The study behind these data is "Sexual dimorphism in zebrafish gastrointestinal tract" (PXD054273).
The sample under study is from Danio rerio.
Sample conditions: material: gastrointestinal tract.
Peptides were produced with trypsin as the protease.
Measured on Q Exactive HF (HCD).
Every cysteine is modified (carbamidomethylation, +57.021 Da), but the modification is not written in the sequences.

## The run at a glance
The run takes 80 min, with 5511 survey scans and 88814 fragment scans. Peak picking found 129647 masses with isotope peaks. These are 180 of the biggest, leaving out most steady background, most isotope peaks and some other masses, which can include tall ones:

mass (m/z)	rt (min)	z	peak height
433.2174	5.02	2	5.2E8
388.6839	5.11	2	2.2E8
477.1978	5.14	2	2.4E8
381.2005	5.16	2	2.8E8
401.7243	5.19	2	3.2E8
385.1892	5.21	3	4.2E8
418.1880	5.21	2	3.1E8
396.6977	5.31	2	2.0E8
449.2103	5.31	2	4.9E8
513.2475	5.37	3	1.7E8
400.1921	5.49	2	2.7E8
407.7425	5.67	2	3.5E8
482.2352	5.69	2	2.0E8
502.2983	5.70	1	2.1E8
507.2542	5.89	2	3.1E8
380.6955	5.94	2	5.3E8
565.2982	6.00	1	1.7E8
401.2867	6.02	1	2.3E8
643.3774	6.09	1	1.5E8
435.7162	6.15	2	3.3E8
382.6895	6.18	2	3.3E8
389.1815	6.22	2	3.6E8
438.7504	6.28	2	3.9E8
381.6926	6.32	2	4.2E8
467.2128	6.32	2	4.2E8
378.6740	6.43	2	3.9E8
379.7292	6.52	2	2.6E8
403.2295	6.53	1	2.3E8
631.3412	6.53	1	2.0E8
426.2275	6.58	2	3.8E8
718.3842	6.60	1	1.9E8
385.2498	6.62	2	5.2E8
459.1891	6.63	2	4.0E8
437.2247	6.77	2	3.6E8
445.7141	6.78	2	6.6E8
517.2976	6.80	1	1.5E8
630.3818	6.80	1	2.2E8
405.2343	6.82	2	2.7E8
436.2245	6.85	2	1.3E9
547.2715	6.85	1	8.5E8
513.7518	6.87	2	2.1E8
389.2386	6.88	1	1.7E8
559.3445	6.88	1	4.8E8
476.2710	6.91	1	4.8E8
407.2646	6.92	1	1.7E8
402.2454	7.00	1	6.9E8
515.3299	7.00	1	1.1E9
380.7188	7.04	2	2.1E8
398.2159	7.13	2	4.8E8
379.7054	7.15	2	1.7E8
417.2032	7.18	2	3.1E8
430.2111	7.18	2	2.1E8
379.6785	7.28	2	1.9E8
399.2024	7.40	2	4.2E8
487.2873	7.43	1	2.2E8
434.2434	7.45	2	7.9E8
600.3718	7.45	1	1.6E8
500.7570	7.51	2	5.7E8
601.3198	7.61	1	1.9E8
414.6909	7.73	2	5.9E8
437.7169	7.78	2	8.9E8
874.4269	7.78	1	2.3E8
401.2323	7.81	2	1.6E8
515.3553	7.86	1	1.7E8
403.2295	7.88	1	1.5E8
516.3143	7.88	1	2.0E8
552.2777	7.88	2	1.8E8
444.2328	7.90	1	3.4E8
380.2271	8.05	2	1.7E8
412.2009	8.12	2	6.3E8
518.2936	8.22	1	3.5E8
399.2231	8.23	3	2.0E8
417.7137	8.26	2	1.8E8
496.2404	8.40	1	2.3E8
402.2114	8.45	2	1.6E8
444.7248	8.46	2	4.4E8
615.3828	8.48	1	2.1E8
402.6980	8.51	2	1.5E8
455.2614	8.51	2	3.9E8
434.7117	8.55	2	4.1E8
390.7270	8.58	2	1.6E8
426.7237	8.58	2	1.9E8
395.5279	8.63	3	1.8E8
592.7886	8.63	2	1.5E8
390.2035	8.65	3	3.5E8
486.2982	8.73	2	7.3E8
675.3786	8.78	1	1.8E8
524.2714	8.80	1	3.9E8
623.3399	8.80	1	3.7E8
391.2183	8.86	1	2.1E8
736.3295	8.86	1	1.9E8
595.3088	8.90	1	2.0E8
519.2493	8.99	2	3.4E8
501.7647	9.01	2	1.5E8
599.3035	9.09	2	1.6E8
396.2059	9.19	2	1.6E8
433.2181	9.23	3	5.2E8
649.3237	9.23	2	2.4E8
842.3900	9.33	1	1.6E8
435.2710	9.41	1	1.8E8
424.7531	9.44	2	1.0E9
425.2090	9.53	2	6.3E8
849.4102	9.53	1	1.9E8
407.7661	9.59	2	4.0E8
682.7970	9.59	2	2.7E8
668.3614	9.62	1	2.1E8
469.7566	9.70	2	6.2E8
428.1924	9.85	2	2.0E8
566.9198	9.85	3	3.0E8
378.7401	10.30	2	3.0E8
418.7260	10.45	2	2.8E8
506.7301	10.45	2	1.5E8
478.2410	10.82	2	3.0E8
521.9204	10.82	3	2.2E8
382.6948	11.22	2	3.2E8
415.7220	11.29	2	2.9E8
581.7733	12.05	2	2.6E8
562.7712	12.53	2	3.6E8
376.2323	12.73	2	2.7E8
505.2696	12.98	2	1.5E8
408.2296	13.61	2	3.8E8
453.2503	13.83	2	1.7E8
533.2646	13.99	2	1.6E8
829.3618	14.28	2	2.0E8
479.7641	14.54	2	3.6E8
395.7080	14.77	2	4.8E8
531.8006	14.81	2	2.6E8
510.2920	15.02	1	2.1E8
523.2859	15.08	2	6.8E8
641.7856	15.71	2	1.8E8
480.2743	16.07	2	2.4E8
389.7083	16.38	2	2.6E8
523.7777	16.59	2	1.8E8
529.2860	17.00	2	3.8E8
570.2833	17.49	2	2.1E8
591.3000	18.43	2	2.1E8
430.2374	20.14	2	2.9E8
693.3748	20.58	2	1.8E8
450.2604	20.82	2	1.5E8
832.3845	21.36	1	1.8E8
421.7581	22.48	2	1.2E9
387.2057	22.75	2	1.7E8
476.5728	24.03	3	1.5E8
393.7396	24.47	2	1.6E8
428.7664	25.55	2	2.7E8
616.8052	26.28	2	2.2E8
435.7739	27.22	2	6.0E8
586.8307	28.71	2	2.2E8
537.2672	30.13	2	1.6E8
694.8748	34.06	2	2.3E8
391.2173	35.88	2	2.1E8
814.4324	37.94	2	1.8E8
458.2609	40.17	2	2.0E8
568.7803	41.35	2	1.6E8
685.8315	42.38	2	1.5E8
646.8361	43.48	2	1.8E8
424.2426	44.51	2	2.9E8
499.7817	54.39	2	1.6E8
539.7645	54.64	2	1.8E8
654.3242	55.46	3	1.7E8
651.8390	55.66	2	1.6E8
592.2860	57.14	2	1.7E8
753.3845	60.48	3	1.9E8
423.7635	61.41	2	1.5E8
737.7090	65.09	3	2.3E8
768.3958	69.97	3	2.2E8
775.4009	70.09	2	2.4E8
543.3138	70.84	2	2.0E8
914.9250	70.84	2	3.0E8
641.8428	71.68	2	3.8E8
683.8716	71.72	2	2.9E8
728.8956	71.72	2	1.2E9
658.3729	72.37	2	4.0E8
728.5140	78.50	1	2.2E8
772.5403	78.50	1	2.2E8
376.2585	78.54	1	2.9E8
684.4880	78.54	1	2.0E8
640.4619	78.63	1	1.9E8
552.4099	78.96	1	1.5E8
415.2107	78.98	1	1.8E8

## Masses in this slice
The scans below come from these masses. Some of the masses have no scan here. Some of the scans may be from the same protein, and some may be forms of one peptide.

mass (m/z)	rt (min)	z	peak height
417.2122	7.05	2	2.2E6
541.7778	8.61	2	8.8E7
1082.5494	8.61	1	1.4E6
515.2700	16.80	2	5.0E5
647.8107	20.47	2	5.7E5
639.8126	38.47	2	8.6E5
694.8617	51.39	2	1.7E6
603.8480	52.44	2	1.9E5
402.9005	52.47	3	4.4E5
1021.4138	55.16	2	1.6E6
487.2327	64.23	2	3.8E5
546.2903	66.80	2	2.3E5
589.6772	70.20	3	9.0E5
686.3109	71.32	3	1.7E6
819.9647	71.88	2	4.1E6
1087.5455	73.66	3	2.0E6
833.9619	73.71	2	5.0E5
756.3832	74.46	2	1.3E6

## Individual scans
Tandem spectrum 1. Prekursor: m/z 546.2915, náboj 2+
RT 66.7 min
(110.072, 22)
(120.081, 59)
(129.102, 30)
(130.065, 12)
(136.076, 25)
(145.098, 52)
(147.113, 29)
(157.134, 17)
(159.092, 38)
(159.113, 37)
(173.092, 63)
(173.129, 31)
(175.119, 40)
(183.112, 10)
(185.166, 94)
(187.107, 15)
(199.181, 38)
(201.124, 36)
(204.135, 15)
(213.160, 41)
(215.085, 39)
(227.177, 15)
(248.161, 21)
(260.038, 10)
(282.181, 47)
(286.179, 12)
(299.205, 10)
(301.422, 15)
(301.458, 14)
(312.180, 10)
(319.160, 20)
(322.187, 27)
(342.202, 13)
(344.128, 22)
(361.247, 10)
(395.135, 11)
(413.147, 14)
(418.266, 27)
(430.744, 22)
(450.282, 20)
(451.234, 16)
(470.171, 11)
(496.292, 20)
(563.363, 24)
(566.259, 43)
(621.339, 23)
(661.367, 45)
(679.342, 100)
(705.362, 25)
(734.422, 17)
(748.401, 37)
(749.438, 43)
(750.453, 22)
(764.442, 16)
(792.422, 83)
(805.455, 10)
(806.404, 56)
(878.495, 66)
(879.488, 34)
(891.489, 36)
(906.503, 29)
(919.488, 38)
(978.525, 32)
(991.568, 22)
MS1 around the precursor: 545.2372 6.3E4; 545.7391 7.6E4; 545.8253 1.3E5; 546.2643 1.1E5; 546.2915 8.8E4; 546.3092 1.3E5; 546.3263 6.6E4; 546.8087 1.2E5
Peak labels: 147.113 -> y1, 204.135 -> y2, 319.160 -> y3, 705.362 -> y6, 806.404 -> y7, 919.488 -> y8, 173.092 -> b2, 286.179 -> b3, 129.102 -> y1-H2O, 187.107 -> y2-NH3, 145.098 -> a2, 159.092 -> imm. W
Best match: TALTSWLDGK
ID confidence: confident

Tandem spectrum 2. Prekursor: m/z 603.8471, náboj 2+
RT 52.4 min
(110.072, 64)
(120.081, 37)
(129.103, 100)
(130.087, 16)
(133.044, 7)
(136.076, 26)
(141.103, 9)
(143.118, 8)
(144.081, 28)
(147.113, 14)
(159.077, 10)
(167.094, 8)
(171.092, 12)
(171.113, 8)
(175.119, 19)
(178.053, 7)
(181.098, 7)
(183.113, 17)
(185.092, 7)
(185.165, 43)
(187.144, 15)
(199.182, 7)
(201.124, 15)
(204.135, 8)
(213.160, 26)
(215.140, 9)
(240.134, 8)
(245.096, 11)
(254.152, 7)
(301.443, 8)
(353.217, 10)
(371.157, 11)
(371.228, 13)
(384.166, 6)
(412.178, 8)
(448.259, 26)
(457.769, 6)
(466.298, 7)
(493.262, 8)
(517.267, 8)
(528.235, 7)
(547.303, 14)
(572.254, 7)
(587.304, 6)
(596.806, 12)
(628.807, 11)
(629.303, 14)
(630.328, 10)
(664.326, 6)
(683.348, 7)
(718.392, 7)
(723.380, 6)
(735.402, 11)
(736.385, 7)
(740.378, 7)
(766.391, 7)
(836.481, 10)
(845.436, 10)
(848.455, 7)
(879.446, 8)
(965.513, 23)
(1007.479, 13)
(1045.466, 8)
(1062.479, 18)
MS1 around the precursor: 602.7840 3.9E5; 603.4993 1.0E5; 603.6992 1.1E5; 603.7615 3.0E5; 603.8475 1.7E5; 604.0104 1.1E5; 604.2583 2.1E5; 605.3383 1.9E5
Peak labels: 147.113 -> y1, 204.135 -> y2, 448.259 -> y4, 723.380 -> y6, 836.481 -> y7, 965.513 -> y8, 547.303 -> y9 2+, 371.228 -> b3, 129.103 -> y1-H2O, 130.087 -> y1-NH3, 353.217 -> b3-H2O, 466.298 -> b4-H2O, 120.081 -> imm. F
Best match: IKELFQPFGK
ID confidence: confident

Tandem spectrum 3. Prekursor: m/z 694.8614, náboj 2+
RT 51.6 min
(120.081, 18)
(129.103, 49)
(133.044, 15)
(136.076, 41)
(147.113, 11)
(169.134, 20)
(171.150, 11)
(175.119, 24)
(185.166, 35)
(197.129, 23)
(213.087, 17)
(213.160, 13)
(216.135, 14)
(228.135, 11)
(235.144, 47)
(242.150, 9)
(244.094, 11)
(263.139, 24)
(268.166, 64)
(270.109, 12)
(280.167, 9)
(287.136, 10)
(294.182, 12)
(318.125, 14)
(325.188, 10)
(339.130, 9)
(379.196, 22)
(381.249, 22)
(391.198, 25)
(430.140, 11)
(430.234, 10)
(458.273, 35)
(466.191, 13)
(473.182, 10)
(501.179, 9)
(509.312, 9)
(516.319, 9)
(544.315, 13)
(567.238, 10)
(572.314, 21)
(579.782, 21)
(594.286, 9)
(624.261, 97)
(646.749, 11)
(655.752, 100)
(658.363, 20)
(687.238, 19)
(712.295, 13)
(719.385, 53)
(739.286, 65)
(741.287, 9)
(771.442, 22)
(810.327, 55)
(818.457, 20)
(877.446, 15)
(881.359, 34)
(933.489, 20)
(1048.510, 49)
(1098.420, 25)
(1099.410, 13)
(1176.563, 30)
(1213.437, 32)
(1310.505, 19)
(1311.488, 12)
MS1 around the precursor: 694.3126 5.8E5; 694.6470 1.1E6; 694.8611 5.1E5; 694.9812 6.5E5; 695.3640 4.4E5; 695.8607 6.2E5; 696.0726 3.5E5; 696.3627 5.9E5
Peak labels: 175.119 -> y1, 458.273 -> y4, 572.314 -> y5, 719.385 -> y6, 818.457 -> y7, 933.489 -> y8, 1048.510 -> y9, 1176.563 -> y10, 213.160 -> b2, 579.782 -> y10-H2O 2+, 185.166 -> a2, 120.081 -> imm. F
Best match: VLQDDVFNPVSR
ID confidence: confident

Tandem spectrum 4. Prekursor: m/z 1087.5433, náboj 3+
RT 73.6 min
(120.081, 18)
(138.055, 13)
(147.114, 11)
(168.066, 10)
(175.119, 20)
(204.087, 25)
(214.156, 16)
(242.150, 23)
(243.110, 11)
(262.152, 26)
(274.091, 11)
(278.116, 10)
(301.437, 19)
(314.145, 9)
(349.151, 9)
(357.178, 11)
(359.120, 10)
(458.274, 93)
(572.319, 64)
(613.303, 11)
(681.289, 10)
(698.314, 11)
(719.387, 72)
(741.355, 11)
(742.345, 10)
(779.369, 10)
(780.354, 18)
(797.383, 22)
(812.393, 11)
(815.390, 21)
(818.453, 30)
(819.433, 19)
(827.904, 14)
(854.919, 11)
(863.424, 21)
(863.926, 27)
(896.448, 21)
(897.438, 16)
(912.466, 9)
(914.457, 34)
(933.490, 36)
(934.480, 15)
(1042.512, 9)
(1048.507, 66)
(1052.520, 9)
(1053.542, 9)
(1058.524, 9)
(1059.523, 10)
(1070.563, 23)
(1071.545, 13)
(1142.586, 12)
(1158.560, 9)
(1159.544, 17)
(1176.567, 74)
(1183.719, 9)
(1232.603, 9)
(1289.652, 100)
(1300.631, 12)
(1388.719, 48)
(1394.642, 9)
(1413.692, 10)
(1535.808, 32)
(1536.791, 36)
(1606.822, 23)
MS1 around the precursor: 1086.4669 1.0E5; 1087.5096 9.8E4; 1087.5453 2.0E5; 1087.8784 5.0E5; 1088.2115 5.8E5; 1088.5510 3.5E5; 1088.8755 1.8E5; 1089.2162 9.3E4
Compared with scan 3, the neutral mass is about 1871.90 Da heavier. Recurring here: scan 3's y1, y4, y5, y6, y7, y8, y9 and y10.
Peak labels: 175.119 -> y1, 262.152 -> y2, 458.274 -> y4, 572.319 -> y5, 719.387 -> y6, 818.453 -> y7, 933.490 -> y8, 1048.507 -> y9, 1176.567 -> y10, 1289.652 -> y11, 1388.719 -> y12, 1606.822 -> y14, 242.150 -> b2, 357.178 -> b3, 815.390 -> b9, 914.457 -> b10, 1158.560 -> y10-H2O, 1159.544 -> y10-NH3, 698.314 -> b8-H2O, 797.383 -> b9-H2O, 896.448 -> b10-H2O, 897.438 -> b10-NH3, 214.156 -> a2, 243.110 -> internal NQ, 314.145 -> internal NQA, 359.120 -> internal QDD, 120.081 -> imm. F
Best match: QIDAGSGSVVGVNDLNQAFVLQDDVFNPVSR
ID confidence: confident

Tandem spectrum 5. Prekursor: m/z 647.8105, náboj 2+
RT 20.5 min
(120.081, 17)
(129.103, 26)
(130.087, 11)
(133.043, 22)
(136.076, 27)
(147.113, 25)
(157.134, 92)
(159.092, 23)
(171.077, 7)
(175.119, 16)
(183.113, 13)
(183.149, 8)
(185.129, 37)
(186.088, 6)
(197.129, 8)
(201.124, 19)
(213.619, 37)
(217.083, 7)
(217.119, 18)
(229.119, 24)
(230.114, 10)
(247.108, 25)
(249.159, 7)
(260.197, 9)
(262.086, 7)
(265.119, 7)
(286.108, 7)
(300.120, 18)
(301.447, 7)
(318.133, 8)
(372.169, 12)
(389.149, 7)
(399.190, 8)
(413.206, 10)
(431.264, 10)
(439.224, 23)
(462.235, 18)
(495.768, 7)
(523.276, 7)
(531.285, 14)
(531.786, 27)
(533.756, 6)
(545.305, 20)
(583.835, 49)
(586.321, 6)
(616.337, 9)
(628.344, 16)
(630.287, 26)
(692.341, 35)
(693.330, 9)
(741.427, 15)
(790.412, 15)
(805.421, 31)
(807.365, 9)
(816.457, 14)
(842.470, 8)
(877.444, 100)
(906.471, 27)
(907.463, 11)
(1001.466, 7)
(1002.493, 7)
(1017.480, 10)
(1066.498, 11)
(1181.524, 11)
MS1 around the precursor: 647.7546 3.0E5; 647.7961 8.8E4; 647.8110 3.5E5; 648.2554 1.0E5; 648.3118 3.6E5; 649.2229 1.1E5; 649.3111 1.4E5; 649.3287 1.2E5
Peak labels: 147.113 -> y1, 260.197 -> y2, 431.264 -> y4, 545.305 -> y5, 692.341 -> y6, 805.421 -> y7, 906.471 -> y8, 1066.498 -> y9, 533.756 -> y9 2+, 1181.524 -> y10, 229.119 -> b2, 389.149 -> b3, 129.103 -> y1-H2O, 130.087 -> y1-NH3, 628.344 -> y6-CH4SO, 741.427 -> y7-CH4SO, 842.470 -> y8-CH4SO, 201.124 -> a2, 133.043 -> imm. C(cam)
Best match: LDCTIM[+15.9949]NGNLK
ID confidence: confident

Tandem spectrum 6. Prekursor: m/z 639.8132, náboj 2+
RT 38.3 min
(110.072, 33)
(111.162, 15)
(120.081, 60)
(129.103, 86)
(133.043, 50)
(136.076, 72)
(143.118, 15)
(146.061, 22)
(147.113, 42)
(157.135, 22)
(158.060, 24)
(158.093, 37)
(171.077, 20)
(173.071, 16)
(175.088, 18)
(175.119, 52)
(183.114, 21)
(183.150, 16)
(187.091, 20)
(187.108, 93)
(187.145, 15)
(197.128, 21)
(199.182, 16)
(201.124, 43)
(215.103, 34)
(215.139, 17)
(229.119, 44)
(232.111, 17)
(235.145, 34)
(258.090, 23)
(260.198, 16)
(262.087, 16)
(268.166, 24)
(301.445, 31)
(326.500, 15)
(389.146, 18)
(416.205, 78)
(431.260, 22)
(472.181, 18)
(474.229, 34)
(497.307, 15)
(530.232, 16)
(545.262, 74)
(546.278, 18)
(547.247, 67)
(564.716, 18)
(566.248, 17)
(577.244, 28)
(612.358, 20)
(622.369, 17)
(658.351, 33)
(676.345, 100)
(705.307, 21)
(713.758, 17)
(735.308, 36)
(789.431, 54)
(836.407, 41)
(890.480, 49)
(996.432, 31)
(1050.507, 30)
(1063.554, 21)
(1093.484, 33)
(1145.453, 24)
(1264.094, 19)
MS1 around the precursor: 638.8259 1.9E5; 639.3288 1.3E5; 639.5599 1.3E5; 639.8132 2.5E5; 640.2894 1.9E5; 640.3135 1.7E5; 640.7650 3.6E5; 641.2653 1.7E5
Compared with scan 5, the neutral mass is about 15.99 Da lighter. The peaks in common include that scan's b2, b3, y1, y2 and y4. Shifted by that mass: that scan's y6 to 676.345, y7 to 789.431, y8 to 890.480, y9 to 1050.507.
Peak labels: 147.113 -> y1, 260.198 -> y2, 431.260 -> y4, 676.345 -> y6, 789.431 -> y7, 890.480 -> y8, 1050.507 -> y9, 229.119 -> b2, 389.146 -> b3, 129.103 -> y1-H2O, 472.181 -> b4-H2O, 201.124 -> a2, 133.043 -> imm. C(cam)
Best match: LDCTIMNGNLK
ID confidence: confident

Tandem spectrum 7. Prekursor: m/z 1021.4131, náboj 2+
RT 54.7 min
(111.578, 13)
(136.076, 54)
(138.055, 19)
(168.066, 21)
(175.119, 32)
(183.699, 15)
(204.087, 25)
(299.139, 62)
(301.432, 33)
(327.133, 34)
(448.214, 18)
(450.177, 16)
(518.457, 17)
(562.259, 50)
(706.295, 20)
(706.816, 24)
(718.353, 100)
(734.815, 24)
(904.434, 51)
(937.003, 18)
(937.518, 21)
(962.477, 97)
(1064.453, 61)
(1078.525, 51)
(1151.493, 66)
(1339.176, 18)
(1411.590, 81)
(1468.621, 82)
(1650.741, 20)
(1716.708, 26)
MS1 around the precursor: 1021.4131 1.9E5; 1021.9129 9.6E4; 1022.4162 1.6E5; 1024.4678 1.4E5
Peak labels: 175.119 -> y1, 448.214 -> y4, 562.259 -> y5, 718.353 -> y7, 904.434 -> y8, 1064.453 -> y9, 1151.493 -> y10, 1411.590 -> y12, 706.295 -> y12 2+, 1468.621 -> y13, 734.815 -> y13 2+, 327.133 -> b2, 299.139 -> a2, 136.076 -> imm. Y
Best match: YYSCGPYSCWGVNSADR
ID confidence: confident

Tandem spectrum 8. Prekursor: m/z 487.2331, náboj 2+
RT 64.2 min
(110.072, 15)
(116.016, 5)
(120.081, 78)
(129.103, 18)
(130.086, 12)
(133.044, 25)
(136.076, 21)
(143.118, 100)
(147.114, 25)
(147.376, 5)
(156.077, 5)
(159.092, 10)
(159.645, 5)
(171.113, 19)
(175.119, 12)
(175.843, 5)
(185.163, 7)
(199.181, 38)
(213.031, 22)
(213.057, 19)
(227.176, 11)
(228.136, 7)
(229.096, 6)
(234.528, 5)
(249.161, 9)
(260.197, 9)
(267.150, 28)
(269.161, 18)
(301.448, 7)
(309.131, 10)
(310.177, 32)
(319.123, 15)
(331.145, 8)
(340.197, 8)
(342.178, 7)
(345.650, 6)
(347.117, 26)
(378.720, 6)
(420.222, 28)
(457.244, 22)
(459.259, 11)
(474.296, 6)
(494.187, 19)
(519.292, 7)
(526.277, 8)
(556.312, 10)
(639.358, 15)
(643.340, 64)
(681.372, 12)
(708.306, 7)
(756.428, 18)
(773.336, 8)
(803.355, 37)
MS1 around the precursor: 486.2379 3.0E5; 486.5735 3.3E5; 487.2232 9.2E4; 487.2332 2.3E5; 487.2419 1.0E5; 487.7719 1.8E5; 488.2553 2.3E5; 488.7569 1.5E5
Peak labels: 147.114 -> y1, 310.177 -> y2, 457.244 -> y3, 803.355 -> y5, 171.113 -> b2, 331.145 -> b3, 129.103 -> y1-H2O, 130.086 -> y1-NH3, 143.118 -> a2, 494.187 -> internal CWF, 120.081 -> imm. F, 133.044 -> imm. C(cam), 136.076 -> imm. Y, 159.092 -> imm. W
Best match: GLCWFYK
ID confidence: confident

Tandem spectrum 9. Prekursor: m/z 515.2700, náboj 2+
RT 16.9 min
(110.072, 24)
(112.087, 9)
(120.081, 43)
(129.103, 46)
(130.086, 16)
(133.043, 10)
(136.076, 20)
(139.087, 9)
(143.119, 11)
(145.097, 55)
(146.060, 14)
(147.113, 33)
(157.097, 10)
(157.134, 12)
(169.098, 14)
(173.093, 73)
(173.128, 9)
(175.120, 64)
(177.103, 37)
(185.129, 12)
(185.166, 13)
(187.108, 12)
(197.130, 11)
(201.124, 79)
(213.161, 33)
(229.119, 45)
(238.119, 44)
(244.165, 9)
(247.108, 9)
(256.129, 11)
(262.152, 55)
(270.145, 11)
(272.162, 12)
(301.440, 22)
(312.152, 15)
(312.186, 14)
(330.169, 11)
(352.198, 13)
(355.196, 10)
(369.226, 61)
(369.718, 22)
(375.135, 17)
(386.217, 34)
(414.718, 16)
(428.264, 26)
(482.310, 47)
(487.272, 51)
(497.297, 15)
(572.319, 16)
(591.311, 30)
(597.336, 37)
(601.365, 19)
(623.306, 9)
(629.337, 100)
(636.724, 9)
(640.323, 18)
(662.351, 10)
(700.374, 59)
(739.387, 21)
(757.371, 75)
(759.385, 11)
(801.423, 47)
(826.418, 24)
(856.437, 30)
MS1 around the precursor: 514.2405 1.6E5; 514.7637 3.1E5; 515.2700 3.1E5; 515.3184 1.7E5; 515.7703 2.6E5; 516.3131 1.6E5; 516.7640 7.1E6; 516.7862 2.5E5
Peak labels: 175.120 -> y1, 428.264 -> y4, 572.319 -> y6, 629.337 -> y7, 700.374 -> y8, 801.423 -> y9, 229.119 -> b2, 330.169 -> b3, 312.152 -> b3-H2O, 201.124 -> a2, 112.087 -> imm. R-NH3
Best match: DLTAGGSPVGR
ID confidence: confident

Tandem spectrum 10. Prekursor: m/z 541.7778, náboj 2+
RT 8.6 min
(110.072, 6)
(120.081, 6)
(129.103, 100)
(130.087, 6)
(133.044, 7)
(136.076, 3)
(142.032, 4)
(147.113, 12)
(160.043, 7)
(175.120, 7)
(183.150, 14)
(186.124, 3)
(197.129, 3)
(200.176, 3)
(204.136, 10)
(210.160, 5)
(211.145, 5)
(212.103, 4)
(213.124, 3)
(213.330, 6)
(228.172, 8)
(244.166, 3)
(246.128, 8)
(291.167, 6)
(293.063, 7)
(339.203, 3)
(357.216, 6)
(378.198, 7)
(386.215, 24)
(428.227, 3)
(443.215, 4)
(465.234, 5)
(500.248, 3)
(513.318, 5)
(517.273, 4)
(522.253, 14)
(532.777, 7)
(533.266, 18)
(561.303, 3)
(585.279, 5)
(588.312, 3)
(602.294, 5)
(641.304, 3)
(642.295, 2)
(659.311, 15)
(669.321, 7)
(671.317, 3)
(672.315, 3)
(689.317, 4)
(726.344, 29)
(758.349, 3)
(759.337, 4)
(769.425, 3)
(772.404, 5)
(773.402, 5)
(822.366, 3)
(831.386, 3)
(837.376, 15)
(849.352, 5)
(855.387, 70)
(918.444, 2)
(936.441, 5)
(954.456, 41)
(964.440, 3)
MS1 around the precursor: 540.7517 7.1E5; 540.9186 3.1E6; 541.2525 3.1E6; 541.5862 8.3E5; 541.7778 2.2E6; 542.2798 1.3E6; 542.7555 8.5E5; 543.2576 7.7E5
Peak labels: 147.113 -> y1, 204.136 -> y2, 291.167 -> y3, 378.198 -> y4, 465.234 -> y5, 522.253 -> y6, 669.321 -> y7, 726.344 -> y8, 855.387 -> y9, 954.456 -> y10, 228.172 -> b2, 357.216 -> b3, 561.303 -> b5, 936.441 -> b10, 129.103 -> y1-H2O, 130.087 -> y1-NH3, 186.124 -> y2-H2O, 837.376 -> y9-H2O, 210.160 -> b2-H2O, 211.145 -> b2-NH3, 339.203 -> b3-H2O, 918.444 -> b10-H2O, 200.176 -> a2, 532.777 -> precursor-H2O 2+, 533.266 -> precursor-NH3 2+, 120.081 -> imm. F
Best match: KVEGFGSSSGK
ID confidence: confident

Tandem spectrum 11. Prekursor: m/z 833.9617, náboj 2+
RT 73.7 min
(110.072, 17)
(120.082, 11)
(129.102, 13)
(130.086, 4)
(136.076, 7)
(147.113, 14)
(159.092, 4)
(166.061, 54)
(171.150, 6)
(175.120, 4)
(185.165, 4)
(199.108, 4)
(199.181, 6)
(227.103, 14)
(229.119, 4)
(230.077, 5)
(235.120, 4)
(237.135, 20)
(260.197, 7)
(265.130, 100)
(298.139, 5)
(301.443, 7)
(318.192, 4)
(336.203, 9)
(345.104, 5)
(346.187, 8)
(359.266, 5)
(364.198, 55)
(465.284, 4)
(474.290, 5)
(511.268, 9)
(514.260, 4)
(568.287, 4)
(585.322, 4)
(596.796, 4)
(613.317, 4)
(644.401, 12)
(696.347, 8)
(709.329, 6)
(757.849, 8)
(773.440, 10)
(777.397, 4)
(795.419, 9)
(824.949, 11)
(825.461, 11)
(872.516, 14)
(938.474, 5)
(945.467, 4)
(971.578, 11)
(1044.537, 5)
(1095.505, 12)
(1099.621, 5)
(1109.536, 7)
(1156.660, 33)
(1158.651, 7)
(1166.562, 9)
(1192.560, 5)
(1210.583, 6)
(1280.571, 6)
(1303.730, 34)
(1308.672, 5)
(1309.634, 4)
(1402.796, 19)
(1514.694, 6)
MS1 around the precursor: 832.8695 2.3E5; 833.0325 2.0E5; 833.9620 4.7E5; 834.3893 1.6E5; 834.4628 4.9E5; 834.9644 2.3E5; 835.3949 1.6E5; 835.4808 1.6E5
Peak labels: 147.113 -> y1, 260.197 -> y2, 359.266 -> y3, 474.290 -> y4, 644.401 -> y6, 773.440 -> y7, 872.516 -> y8, 971.578 -> y9, 1156.660 -> y11, 1303.730 -> y12, 1402.796 -> y13, 166.061 -> b1, 265.130 -> b2, 364.198 -> b3, 511.268 -> b4, 568.287 -> b5, 696.347 -> b6, 795.419 -> b7, 1308.672 -> b12, 129.102 -> y1-H2O, 130.086 -> y1-NH3, 346.187 -> b3-H2O, 237.135 -> a2, 336.203 -> a3, 229.119 -> internal VE, 110.072 -> imm. H, 120.082 -> imm. F
Best match: [+27.9949]-HVVFGQVVEGLDVIK
ID confidence: fairly confident

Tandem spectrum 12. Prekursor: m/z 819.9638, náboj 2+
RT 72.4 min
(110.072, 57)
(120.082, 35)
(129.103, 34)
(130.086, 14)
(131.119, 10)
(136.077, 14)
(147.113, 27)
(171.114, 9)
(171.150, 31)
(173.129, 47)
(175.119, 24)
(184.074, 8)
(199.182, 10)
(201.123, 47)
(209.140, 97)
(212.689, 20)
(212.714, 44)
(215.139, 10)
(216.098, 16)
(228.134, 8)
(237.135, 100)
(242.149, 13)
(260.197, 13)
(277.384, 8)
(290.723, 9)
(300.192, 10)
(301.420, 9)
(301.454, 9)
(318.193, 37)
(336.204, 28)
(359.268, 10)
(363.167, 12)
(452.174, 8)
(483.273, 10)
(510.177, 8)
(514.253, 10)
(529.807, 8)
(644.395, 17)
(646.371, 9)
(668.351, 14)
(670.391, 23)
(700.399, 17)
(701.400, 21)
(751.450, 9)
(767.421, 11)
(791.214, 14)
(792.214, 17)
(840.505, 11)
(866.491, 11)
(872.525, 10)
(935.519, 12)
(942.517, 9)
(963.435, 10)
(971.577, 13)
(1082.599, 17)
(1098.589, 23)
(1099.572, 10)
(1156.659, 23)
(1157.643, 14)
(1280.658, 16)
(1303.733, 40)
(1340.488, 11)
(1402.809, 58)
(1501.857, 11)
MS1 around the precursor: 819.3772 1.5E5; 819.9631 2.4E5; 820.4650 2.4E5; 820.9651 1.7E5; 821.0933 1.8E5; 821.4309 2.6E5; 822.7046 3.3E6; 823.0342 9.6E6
Against scan 11, the neutral mass is about 28.00 Da lighter. Shared peaks include scan 11's y2, y3, y6, y8, y9, y11, y12 and y13. Moved by the same mass: that scan's b2 to 237.135, b3 to 336.204, b4 to 483.273, b6 to 668.351, b7 to 767.421.
Peak labels: 147.113 -> y1, 260.197 -> y2, 359.268 -> y3, 644.395 -> y6, 872.525 -> y8, 971.577 -> y9, 1156.659 -> y11, 1303.733 -> y12, 1402.809 -> y13, 1501.857 -> y14, 237.135 -> b2, 336.204 -> b3, 483.273 -> b4, 668.351 -> b6, 767.421 -> b7, 866.491 -> b8, 1280.658 -> b12, 129.103 -> y1-H2O, 130.086 -> y1-NH3, 1082.599 -> y10-NH3, 318.193 -> b3-H2O, 209.140 -> a2, 171.114 -> internal GL, 228.134 -> internal QV, 110.072 -> imm. H, 120.082 -> imm. F
Best match: HVVFGQVVEGLDVIK
ID confidence: confident

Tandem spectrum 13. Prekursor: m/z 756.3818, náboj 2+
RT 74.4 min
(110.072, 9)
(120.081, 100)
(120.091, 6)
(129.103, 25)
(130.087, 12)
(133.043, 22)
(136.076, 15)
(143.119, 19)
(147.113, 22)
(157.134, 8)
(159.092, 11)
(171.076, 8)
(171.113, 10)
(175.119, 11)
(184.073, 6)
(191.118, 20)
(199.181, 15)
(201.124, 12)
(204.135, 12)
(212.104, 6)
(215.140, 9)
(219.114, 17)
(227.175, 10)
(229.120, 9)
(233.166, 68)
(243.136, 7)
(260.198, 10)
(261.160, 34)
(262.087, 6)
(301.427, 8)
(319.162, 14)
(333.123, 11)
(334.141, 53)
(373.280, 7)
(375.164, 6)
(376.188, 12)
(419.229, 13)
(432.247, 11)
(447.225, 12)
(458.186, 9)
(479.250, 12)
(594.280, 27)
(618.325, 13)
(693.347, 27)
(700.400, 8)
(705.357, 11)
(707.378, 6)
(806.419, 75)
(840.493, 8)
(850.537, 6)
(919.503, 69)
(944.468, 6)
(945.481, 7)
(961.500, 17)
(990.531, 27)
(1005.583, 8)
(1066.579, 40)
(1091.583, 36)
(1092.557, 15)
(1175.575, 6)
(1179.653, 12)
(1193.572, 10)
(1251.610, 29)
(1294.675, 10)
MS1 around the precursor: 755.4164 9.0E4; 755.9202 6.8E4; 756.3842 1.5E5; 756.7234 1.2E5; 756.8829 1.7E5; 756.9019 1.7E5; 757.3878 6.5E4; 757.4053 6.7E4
Against scan 1, the neutral mass is about 420.18 Da heavier. Shared peaks include that scan's y1, y2, y3, y6, y7 and y8.
Peak labels: 147.113 -> y1, 204.135 -> y2, 319.162 -> y3, 432.247 -> y4, 618.325 -> y5, 705.357 -> y6, 806.419 -> y7, 919.503 -> y8, 990.531 -> y9, 1091.583 -> y10, 1251.610 -> y11, 261.160 -> b2, 129.103 -> y1-H2O, 130.087 -> y1-NH3, 233.166 -> a2, 201.124 -> internal LD-CO, 215.140 -> internal LT, 229.120 -> internal LD, 262.087 -> internal CT, 333.123 -> internal CTA, 120.081 -> imm. F, 133.043 -> imm. C(cam), 159.092 -> imm. W
Best match: FICTALTSWLDGK
ID confidence: confident

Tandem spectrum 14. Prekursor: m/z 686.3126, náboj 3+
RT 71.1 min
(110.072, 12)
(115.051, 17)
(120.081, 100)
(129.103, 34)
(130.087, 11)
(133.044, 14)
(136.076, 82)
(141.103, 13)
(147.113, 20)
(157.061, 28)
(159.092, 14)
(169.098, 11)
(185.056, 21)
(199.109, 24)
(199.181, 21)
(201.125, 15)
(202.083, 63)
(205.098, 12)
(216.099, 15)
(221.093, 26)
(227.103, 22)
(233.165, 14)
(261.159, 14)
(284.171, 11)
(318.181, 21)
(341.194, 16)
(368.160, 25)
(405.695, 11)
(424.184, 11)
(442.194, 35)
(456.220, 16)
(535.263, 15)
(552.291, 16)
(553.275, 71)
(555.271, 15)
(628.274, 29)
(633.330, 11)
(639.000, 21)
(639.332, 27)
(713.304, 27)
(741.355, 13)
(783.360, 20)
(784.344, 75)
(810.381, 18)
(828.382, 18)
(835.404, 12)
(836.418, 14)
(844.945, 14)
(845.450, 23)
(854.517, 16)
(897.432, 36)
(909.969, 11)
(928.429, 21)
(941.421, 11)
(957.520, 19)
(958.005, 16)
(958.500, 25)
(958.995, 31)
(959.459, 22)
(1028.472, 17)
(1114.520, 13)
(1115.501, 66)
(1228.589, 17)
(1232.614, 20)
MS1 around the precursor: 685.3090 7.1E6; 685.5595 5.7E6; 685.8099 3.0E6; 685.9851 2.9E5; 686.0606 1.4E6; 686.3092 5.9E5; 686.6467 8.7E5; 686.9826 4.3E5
Peak labels: 147.113 -> y1, 284.171 -> y2, 341.194 -> y3, 456.220 -> y4, 553.275 -> y5, 713.304 -> y6, 784.344 -> y7, 897.432 -> y8, 1028.472 -> y9, 1115.501 -> y10, 1228.589 -> y11, 928.429 -> y17 2+, 202.083 -> b2, 129.103 -> y1-H2O, 130.087 -> y1-NH3, 185.056 -> b2-NH3, 442.194 -> internal PAGTD, 628.274 -> internal PAGTDW, 110.072 -> imm. H, 133.044 -> imm. C(cam), 159.092 -> imm. W
Best match: SNPAGTDWISMIACPN[+0.9840]GHK
ID confidence: confident

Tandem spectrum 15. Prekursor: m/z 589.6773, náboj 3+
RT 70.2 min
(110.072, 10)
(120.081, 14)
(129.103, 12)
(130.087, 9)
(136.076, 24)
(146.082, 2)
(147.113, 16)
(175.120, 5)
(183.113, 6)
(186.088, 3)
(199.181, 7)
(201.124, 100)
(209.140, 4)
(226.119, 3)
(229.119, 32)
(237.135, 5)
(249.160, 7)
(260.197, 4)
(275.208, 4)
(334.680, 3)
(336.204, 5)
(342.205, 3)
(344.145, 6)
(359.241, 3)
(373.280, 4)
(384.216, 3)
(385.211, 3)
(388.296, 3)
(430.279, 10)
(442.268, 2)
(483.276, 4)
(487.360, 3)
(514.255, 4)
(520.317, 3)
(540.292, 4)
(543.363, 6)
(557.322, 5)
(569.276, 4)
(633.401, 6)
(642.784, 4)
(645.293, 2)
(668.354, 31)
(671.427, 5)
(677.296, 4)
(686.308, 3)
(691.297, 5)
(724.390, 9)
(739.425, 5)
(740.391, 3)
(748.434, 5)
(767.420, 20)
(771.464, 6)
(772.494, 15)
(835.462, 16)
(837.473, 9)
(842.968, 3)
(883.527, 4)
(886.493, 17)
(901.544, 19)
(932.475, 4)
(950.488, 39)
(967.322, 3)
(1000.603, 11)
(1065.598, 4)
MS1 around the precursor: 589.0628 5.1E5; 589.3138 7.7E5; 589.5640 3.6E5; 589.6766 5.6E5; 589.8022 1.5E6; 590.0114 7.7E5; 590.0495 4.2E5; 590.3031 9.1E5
Relative to scan 12, this peptide measures about 128.10 Da heavier. Recurring here: scan 12's b2, b3, b4, b6, b7 and y1. Shifted by that mass: scan 12's y2 to 388.296 (y3 here), y3 to 487.360 (y4 here), y6 to 772.494 (y7 here), y8 to 1000.603 (y9 here).
Peak labels: 147.113 -> y1, 275.208 -> y2, 388.296 -> y3, 487.360 -> y4, 772.494 -> y7, 901.544 -> y8, 1000.603 -> y9, 237.135 -> b2, 336.204 -> b3, 483.276 -> b4, 540.292 -> b5, 668.354 -> b6, 334.680 -> b6 2+, 767.420 -> b7, 384.216 -> b7 2+, 129.103 -> y1-H2O, 130.087 -> y1-NH3, 883.527 -> y8-H2O, 442.268 -> y8-H2O 2+, 209.140 -> a2, 739.425 -> a7, 385.211 -> internal VVEG, 110.072 -> imm. H, 120.081 -> imm. F
Best match: HVVFGQVVEGLDVIKK
ID confidence: confident

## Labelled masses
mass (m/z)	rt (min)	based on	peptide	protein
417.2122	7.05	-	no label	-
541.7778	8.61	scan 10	KVEGFGSSSGK	ppiaa
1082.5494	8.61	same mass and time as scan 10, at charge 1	KVEGFGSSSGK	ppiaa
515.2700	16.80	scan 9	DLTAGGSPVGR	ppiaa
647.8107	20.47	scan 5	LDCTIM[+15.9949]NGNLK	si:ch211-251f6.6
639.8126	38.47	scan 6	LDCTIMNGNLK	si:ch211-251f6.6
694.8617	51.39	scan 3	VLQDDVFNPVSR	si:ch211-251f6.6
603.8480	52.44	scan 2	IKELFQPFGK	RNA-binding protein 14 (Q6P0G2)
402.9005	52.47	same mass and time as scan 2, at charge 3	IKELFQPFGK	RNA-binding protein 14 (Q6P0G2)
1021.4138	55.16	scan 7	YYSCGPYSCWGVNSADR	a variant or close relative of si:ch211-251f6.6
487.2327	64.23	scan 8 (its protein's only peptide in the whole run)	GLCWFYK	unc50 (rests on one peptide)
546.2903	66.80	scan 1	TALTSWLDGK	ppiaa
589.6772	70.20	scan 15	HVVFGQVVEGLDVIKK	ppiaa
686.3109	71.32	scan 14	SNPAGTDWISMIACPN[+0.9840]GHK	si:ch211-251f6.6
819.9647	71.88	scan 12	HVVFGQVVEGLDVIK	ppiaa
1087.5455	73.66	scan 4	QIDAGSGSVVGVNDLNQAFVLQDDVFNPVSR	si:ch211-251f6.6
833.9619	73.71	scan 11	[+27.9949]-HVVFGQVVEGLDVIK	ppiaa
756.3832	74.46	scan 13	FICTALTSWLDGK	ppiaa

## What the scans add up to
- Scans 1, 9, 10, 11, 12, 13 and 15: 6 peptides of Peptidyl-prolyl cis-trans isomerase (ppiaa, A0A8M1PHT1). These scans cover residues 9-19 and 113-151 of its 164 residues.
- Scans 3, 4, 5, 6, 7 and 14: 5 peptides of Fish-egg lectin-like isoform X1 (si:ch211-251f6.6, F1QNU7) or of its close relatives.